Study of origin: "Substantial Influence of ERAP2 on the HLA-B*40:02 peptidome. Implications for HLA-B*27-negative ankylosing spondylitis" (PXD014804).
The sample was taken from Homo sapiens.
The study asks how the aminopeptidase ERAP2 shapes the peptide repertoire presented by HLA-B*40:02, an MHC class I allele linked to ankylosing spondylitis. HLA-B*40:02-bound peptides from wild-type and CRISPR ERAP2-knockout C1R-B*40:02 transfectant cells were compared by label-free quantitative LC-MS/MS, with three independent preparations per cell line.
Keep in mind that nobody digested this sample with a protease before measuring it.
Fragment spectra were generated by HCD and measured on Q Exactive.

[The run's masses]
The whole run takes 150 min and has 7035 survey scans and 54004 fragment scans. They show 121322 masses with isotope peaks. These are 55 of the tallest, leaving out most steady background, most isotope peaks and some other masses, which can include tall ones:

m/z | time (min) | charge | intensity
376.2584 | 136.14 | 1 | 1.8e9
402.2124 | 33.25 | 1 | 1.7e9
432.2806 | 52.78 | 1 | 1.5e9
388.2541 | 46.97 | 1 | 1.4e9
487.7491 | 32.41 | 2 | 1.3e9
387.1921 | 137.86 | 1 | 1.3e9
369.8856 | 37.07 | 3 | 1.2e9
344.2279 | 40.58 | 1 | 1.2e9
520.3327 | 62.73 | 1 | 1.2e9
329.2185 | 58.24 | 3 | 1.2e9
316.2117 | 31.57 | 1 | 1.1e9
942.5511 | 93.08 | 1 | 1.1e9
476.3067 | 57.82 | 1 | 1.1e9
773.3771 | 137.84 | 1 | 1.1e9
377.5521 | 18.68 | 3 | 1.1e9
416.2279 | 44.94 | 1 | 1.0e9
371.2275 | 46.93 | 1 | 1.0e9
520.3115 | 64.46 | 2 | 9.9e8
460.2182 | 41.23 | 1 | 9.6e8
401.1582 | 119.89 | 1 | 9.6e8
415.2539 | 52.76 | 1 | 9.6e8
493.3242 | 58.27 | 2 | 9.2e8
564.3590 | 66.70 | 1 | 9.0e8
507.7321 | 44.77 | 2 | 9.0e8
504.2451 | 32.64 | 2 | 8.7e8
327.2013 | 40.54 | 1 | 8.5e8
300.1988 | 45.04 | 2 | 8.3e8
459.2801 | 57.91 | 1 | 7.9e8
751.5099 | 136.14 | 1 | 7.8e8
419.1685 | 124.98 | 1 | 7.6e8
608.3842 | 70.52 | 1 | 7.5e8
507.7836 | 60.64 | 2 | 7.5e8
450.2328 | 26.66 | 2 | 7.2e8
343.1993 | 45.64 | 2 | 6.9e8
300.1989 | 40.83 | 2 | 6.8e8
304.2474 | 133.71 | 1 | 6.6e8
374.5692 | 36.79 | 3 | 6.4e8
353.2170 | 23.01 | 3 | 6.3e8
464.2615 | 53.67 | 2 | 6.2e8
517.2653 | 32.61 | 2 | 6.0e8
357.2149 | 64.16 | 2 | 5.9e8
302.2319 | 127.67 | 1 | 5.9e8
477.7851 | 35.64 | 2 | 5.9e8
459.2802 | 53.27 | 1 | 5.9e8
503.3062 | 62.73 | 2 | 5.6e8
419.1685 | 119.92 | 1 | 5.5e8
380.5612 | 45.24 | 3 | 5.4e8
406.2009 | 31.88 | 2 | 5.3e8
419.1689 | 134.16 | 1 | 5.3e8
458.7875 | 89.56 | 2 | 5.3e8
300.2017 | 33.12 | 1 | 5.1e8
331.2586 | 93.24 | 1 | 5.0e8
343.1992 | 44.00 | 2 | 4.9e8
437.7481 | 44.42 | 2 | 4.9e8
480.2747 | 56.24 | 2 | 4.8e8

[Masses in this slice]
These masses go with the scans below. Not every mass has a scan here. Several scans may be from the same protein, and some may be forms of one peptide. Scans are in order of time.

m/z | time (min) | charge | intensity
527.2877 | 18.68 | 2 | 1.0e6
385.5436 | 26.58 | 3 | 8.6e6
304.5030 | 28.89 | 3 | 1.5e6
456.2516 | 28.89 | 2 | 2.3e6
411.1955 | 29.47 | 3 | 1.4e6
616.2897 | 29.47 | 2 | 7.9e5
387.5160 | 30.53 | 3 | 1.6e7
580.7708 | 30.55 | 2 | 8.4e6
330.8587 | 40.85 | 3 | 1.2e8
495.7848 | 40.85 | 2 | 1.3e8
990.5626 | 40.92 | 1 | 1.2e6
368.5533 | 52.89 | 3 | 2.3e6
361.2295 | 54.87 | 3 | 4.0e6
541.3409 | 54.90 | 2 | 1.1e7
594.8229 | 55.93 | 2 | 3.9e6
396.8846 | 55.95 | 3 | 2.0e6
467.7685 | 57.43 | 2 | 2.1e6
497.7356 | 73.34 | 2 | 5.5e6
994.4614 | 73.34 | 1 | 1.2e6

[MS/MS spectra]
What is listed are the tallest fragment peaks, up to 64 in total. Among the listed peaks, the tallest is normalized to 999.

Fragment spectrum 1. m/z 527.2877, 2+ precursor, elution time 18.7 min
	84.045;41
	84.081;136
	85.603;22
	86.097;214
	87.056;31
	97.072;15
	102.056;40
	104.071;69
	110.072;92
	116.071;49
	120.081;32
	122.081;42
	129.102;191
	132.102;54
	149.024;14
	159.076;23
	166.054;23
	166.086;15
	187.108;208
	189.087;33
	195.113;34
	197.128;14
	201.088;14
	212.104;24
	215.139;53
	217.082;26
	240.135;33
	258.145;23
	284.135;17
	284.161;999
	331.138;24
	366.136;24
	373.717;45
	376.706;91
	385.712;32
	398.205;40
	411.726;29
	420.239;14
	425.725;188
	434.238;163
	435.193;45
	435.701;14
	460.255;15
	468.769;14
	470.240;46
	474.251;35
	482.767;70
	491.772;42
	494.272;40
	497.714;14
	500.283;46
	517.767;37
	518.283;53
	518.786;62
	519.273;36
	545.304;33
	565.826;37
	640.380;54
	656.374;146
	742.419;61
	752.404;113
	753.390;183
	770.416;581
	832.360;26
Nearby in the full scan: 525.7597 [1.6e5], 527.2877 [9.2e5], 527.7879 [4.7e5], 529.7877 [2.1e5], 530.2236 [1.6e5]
Ions assigned: 187.108 = y2 | 284.161 = y3 | 398.205 = y4 | 656.374 = b5 | 770.416 = b6 | 385.712 = b6²⁺ | 434.238 = b7²⁺ | 482.767 = b8²⁺ | 752.404 = b6-H2O | 753.390 = b6-NH3 | 376.706 = b6-H2O²⁺ | 425.725 = b7-NH3²⁺ | 474.251 = b8-NH3²⁺ | 742.419 = a6 | 518.283 = precursor-H2O²⁺ | 195.113 = internal PP | 212.104 = internal NP | 240.135 = internal EK-H2O | 258.145 = internal EK | 84.045 = imm E-H2O | 84.081 = imm K-NH3 | 86.097 = imm L/I | 87.056 = imm N | 102.056 = imm E | 518.786 = precursor-H2O²⁺ iso1
Best hit: REIEKNPPA, probable, 85%
From: RNA-binding protein 12 (RBM12, Q9NTZ6)

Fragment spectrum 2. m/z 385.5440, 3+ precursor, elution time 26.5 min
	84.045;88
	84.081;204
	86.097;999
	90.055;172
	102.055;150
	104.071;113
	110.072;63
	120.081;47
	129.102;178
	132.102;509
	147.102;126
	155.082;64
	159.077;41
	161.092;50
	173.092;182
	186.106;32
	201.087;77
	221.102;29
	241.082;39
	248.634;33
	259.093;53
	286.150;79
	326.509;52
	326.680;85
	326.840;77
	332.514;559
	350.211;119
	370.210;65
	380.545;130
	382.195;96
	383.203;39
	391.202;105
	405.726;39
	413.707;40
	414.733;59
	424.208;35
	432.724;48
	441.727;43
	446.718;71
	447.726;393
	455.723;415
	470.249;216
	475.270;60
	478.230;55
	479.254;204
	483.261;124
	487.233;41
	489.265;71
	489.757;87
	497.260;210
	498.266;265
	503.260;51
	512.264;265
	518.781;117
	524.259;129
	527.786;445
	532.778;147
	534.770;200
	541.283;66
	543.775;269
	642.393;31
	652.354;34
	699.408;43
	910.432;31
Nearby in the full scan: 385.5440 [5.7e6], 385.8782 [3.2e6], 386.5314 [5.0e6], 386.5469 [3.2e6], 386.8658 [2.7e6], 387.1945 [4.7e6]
Ions assigned: 132.102 = y1 | 286.150 = b2 | 524.259 = b4 | 652.354 = b5 | 326.680 = b5²⁺ | 391.202 = b6²⁺ | 910.432 = b7 | 455.723 = b7²⁺ | 512.264 = b8²⁺ | 382.195 = b6-H2O²⁺ | 446.718 = b7-H2O²⁺ | 503.260 = b8-H2O²⁺ | 84.045 = imm E-H2O | 84.081 = imm K-NH3 | 86.097 = imm L/I | 102.055 = imm E | 110.072 = imm H
Best hit: RETHKEEIL, secure, 99%
From: Transcription factor IIIA (GTF3A, Q92664)

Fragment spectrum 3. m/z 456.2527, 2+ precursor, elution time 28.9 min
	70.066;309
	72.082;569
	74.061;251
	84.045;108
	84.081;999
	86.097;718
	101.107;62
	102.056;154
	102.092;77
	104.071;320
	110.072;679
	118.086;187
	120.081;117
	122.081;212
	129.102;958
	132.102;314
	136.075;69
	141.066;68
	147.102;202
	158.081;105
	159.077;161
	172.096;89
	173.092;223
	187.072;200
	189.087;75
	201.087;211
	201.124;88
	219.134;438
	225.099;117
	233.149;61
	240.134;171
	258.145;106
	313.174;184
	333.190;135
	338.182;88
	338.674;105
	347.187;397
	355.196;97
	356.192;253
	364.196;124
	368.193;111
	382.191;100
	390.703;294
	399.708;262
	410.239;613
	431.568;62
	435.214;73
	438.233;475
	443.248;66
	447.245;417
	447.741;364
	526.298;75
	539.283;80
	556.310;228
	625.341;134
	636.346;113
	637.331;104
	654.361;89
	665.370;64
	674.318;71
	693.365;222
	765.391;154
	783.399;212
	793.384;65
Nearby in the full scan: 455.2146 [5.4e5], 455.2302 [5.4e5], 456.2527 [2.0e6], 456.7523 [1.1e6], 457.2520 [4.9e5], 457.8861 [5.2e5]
Ions assigned: 132.102 = y1 | 219.134 = y2 | 356.192 = y3 | 526.298 = y5 | 654.361 = y6 | 783.399 = y7 | 258.145 = b2 | 556.310 = b5 | 693.365 = b6 | 347.187 = b6²⁺ | 390.703 = b7²⁺ | 201.124 = y2-H2O | 338.182 = y3-H2O | 636.346 = y6-H2O | 637.331 = y6-NH3 | 765.391 = y7-H2O | 240.134 = b2-H2O | 368.193 = b3-H2O | 539.283 = b5-NH3 | 338.674 = b6-NH3²⁺ | 382.191 = b7-NH3²⁺ | 101.107 = a1 | 665.370 = a6 | 447.245 = precursor-H2O²⁺ | 447.741 = precursor-NH3²⁺ | 225.099 = internal HS | 84.045 = imm E-H2O | 84.081 = imm K-NH3 | 86.097 = imm L/I | 102.056 = imm E | 110.072 = imm H
Best hit: KEQGIHSL, secure, 99%
From: Mitochondrial disaggregase (CLPB, Q9H078)

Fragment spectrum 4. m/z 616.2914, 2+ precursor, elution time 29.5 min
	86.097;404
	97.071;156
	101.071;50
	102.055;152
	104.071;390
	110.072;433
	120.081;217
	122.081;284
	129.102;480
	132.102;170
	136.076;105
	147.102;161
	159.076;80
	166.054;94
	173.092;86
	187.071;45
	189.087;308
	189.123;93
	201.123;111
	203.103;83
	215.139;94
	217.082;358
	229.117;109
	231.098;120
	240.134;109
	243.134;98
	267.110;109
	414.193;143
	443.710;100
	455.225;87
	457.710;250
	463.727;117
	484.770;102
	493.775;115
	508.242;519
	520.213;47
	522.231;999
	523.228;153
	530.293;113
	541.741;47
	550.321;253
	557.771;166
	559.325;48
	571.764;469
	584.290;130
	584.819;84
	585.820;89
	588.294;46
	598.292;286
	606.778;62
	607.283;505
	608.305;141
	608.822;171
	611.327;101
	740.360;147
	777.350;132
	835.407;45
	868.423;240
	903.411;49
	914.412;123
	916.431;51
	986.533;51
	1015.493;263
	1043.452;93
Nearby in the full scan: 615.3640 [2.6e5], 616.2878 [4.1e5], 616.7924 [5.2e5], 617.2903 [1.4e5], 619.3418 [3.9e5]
Ions assigned: 189.123 = y2 | 455.225 = y4 | 611.327 = y5 | 740.360 = y6 | 868.423 = y7 | 1015.493 = y8 | 217.082 = b2 | 777.350 = b6 | 914.412 = b7 | 457.710 = b7²⁺ | 1043.452 = b8 | 522.231 = b8²⁺ | 571.764 = b9²⁺ | 189.087 = a2 | 607.283 = precursor-H2O²⁺ | 201.123 = internal EV-CO | 229.117 = internal EV | 267.110 = internal HE | 101.071 = imm Q | 102.055 = imm E | 110.072 = imm H | 120.081 = imm F
Best hit: SEFQERHEVA, secure, 99%
From: Mitochondrial disaggregase (CLPB, Q9H078)

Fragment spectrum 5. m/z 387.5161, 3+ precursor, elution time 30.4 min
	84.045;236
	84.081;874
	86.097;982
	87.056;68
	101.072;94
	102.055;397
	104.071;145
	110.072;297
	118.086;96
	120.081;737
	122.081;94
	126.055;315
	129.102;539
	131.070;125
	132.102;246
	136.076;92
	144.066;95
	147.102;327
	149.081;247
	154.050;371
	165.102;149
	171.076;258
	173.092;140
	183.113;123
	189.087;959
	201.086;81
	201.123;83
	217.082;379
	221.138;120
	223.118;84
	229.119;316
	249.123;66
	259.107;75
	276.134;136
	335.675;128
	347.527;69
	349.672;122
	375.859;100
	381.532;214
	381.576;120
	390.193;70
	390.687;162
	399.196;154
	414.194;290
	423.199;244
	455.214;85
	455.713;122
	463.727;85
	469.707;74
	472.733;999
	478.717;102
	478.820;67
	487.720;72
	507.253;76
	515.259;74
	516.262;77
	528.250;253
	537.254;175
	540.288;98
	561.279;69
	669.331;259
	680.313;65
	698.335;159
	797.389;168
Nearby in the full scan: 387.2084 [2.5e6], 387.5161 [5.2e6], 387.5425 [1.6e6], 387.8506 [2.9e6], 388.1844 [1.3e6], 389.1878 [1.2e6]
Compared with scan 4, the neutral mass is about 71.04 Da lighter. Shared peaks include that scan's b2. Shifted by that mass: scan 4's y2 to 118.086 (y1 here), y5 to 540.288 (y4 here), y6 to 669.331 (y5 here), y7 to 797.389 (y6 here).
Ions assigned: 118.086 = y1 | 540.288 = y4 | 669.331 = y5 | 797.389 = y6 | 399.196 = y6²⁺ | 472.733 = y7²⁺ | 537.254 = y8²⁺ | 217.082 = b2 | 229.119 = y2-H2O | 390.193 = y6-H2O²⁺ | 390.687 = y6-NH3²⁺ | 463.727 = y7-H2O²⁺ | 528.250 = y8-H2O²⁺ | 189.087 = a2 | 561.279 = internal FQER | 84.045 = imm E-H2O | 101.072 = imm Q | 102.055 = imm E | 110.072 = imm H | 120.081 = imm F
Best hit: SEFQERHEV, secure, 99%
From: Mitochondrial disaggregase (CLPB, Q9H078)

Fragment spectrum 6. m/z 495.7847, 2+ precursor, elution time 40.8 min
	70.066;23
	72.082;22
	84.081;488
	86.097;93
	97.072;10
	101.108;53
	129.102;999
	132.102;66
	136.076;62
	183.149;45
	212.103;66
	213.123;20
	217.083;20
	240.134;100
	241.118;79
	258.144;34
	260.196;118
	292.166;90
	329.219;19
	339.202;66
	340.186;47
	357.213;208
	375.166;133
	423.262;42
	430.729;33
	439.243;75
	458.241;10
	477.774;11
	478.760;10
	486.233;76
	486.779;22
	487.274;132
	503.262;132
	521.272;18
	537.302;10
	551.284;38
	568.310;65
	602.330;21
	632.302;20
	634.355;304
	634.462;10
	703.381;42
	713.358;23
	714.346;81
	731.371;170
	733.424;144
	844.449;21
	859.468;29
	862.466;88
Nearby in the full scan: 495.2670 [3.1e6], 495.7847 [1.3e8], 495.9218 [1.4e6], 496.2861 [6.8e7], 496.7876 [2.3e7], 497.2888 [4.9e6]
Ions assigned: 132.102 = y1 | 260.196 = y2 | 423.262 = y3 | 537.302 = y4 | 634.355 = y5 | 733.424 = y6 | 862.466 = y7 | 258.144 = b2 | 357.213 = b3 | 568.310 = b5 | 731.371 = b6 | 859.468 = b7 | 844.449 = y7-H2O | 240.134 = b2-H2O | 241.118 = b2-NH3 | 339.202 = b3-H2O | 340.186 = b3-NH3 | 551.284 = b5-NH3 | 713.358 = b6-H2O | 714.346 = b6-NH3 | 101.108 = a1 | 329.219 = a3 | 703.381 = a6 | 486.779 = precursor-H2O²⁺ | 487.274 = precursor-NH3²⁺ | 212.103 = internal PN | 292.166 = internal YK | 375.166 = internal PNY | 503.262 = internal PNYK | 70.066 = imm P | 72.082 = imm V | 84.081 = imm K-NH3 | 86.097 = imm L/I | 136.076 = imm Y
Best hit: KEVPNYKL, secure, 99%
From: Small ribosomal subunit protein eS25 (RPS25, P62851)

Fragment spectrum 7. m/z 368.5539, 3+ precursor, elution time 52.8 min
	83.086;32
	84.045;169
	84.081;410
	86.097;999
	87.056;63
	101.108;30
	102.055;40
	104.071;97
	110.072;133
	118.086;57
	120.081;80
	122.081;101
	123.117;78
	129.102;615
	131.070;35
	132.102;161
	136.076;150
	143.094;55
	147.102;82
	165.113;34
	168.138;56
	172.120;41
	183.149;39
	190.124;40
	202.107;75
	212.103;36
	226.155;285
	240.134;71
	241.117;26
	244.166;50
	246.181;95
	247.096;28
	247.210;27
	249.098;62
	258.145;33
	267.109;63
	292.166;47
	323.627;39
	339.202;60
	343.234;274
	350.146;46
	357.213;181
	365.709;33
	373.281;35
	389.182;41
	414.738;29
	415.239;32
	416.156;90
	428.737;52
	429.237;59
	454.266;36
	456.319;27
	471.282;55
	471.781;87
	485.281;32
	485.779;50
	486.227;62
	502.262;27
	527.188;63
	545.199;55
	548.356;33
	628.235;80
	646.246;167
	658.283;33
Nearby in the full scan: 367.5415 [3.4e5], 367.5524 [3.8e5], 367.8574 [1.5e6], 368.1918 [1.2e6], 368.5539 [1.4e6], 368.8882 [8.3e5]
Relative to scan 6, this peptide measures about 113.09 Da heavier. Recurring here: scan 6's b2, b3 and y1. Shifted by that mass: that scan's y2 to 373.281 (y3 here).
Ions assigned: 132.102 = y1 | 373.281 = y3 | 258.145 = b2 | 357.213 = b3 | 454.266 = b4 | 365.709 = y6-NH3²⁺ | 240.134 = b2-H2O | 241.117 = b2-NH3 | 339.202 = b3-H2O | 101.108 = a1 | 84.045 = imm E-H2O | 84.081 = imm K-NH3 | 86.097 = imm L/I | 87.056 = imm N | 102.055 = imm E | 136.076 = imm Y
Best hit: KEVPNYKLI, secure, 98%
From: Small ribosomal subunit protein eS25 (RPS25, P62851)

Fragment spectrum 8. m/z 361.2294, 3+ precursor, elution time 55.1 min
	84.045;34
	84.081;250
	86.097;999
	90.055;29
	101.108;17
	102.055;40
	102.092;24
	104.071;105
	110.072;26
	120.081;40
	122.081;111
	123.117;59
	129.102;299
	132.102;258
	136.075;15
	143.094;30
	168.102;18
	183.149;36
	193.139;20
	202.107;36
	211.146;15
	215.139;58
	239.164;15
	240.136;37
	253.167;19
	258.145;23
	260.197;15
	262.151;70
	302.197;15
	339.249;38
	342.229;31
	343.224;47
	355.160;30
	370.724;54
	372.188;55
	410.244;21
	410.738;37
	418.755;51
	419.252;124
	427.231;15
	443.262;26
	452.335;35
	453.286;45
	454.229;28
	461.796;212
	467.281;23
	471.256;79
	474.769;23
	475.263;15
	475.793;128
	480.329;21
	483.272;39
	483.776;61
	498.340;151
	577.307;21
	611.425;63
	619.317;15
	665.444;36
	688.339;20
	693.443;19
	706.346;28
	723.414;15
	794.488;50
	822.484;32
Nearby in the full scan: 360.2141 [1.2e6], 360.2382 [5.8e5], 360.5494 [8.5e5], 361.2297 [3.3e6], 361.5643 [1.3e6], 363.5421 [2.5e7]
Ions assigned: 132.102 = y1 | 498.340 = y4 | 611.425 = y5 | 258.145 = b2 | 372.188 = b3 | 471.256 = b4 | 370.724 = b6²⁺ | 419.252 = b7²⁺ | 475.793 = b8²⁺ | 480.329 = y4-H2O | 240.136 = b2-H2O | 355.160 = b3-NH3 | 454.229 = b4-NH3 | 723.414 = b6-NH3 | 410.244 = b7-H2O²⁺ | 410.738 = b7-NH3²⁺ | 467.281 = b8-NH3²⁺ | 101.108 = a1 | 443.262 = a4 | 183.149 = internal PI-CO | 211.146 = internal PI | 84.045 = imm E-H2O | 84.081 = imm K-NH3 | 86.097 = imm L/I | 102.055 = imm E
Best hit: KENVIRPIL, secure, 99%
From: Mitochondrial disaggregase (CLPB, Q9H078)

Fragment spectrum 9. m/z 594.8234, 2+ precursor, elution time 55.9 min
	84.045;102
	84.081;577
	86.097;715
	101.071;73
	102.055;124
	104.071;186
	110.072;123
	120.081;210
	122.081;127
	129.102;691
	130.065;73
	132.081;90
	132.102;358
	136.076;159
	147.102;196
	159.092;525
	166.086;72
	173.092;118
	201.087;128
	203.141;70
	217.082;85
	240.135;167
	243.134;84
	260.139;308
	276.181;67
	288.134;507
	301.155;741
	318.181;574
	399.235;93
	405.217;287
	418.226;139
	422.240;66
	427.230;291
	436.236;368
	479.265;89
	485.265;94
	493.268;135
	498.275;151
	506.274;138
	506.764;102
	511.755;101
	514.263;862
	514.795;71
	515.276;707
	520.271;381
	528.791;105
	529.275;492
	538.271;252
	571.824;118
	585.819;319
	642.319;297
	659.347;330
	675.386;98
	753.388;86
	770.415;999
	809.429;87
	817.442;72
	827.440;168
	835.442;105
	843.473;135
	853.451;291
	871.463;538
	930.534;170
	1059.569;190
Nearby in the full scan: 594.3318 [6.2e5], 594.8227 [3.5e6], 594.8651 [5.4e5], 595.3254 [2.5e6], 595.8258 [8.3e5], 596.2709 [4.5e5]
Ions assigned: 132.102 = y1 | 318.181 = y2 | 675.386 = y5 | 399.235 = b3 | 514.263 = b4 | 642.319 = b5 | 770.415 = b6 | 871.463 = b7 | 436.236 = b7²⁺ | 529.275 = b8²⁺ | 753.388 = b6-NH3 | 853.451 = b7-H2O | 427.230 = b7-H2O²⁺ | 520.271 = b8-H2O²⁺ | 843.473 = a7 | 585.819 = precursor-H2O²⁺ | 243.134 = internal EL | 260.139 = internal TW-CO | 288.134 = internal TW | 84.045 = imm E-H2O | 84.081 = imm K-NH3 | 86.097 = imm L/I | 101.071 = imm Q | 102.055 = imm E | 159.092 = imm W
Best hit: RELDQKTWL, secure, 99%
From: Protein CEBPZOS (CEBPZOS, A8MTT3)

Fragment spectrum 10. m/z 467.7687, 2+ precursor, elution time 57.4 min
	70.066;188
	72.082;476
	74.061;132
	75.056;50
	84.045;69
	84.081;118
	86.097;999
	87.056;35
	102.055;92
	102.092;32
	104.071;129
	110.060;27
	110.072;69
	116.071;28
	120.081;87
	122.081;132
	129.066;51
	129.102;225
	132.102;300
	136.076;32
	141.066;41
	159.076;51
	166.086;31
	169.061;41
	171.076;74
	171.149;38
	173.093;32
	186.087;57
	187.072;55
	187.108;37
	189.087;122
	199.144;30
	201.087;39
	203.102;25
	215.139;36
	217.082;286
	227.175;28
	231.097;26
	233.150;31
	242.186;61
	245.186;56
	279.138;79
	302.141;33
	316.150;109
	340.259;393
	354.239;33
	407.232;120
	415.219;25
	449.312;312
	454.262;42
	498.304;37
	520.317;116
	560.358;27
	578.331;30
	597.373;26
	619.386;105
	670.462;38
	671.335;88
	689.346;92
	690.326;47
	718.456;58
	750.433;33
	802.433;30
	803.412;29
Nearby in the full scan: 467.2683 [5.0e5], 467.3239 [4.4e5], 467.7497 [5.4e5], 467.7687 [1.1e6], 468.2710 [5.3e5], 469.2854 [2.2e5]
Ions assigned: 132.102 = y1 | 279.138 = y2 | 407.232 = y3 | 520.317 = y4 | 619.386 = y5 | 718.456 = y6 | 217.082 = b2 | 316.150 = b3 | 415.219 = b4 | 215.139 = y2-CH4SO | 74.061 = a1 | 189.087 = a2 | 171.149 = internal VV-CO | 199.144 = internal VV | 242.186 = internal IK | 72.082 = imm V | 84.081 = imm K-NH3 | 86.097 = imm L/I
Best hit: TDVVIKM(+15.99)L, secure, 99%
From: Isoleucine--tRNA ligase, mitochondrial (IARS2, Q9NSE4)

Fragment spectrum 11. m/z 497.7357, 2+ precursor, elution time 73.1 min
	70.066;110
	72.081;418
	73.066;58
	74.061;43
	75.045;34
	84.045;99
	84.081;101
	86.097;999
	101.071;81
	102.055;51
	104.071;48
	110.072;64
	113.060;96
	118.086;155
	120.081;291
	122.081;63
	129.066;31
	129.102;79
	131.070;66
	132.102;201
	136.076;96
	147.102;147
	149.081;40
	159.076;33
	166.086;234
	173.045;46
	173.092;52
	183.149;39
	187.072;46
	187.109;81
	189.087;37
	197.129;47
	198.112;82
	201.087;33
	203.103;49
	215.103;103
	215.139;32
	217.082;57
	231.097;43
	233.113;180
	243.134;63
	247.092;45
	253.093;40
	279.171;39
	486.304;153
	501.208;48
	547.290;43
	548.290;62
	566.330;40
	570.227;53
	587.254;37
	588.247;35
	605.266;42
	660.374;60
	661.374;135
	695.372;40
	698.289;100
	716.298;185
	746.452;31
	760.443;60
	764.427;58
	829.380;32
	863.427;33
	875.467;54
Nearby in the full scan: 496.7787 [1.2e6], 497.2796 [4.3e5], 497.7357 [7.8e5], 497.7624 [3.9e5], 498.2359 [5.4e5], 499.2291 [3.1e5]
Ions assigned: 166.086 = y1 | 279.171 = y2 | 253.093 = b2 | 501.208 = b4 | 588.247 = b5 | 716.298 = b6 | 829.380 = b7 | 570.227 = b5-H2O | 698.289 = b6-H2O | 74.061 = imm T | 84.045 = imm Q-NH3 | 86.097 = imm L/I | 101.071 = imm Q | 110.072 = imm H | 120.081 = imm F
Best hit: HDFTSQIF, probable, 95%
From: Transducin-like enhancer protein 1 (TLE1, Q04724) (or a close relative)

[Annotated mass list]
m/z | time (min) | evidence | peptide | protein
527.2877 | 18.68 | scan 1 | REIEKNPPA | RBM12
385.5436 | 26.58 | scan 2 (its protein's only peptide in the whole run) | RETHKEEIL | GTF3A (rests on one peptide)
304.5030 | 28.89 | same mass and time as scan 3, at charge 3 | KEQGIHSL | CLPB
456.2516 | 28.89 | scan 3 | KEQGIHSL | CLPB
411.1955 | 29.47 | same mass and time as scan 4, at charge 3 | SEFQERHEVA | CLPB
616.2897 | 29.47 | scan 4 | SEFQERHEVA | CLPB
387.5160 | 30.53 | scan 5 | SEFQERHEV | CLPB
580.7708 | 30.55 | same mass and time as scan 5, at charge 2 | SEFQERHEV | CLPB
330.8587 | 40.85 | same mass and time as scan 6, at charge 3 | KEVPNYKL | RPS25
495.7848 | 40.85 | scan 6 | KEVPNYKL | RPS25
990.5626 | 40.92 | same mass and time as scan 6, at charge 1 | KEVPNYKL | RPS25
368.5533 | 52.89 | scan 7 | KEVPNYKLI | RPS25
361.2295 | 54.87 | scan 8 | KENVIRPIL | CLPB
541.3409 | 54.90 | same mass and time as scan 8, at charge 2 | KENVIRPIL | CLPB
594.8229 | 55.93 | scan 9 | RELDQKTWL | CEBPZOS
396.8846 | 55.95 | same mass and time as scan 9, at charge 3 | RELDQKTWL | CEBPZOS
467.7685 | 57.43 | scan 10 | TDVVIKM(+15.99)L | IARS2
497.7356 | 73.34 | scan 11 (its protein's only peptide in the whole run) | HDFTSQIF | TLE1 (or a close relative) (rests on one peptide)
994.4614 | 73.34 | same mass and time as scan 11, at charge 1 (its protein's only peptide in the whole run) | HDFTSQIF | TLE1 (or a close relative) (rests on one peptide)

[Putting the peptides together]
- Scans 3, 4, 5 and 8: 4 peptides of Mitochondrial disaggregase (CLPB, Q9H078). These scans cover residues 207-214, 412-421 and 541-549 of its 707 residues.
- Scans 6 and 7: 2 peptides of Small ribosomal subunit protein eS25 (RPS25, P62851). These scans cover residues 60-68 of its 125 residues.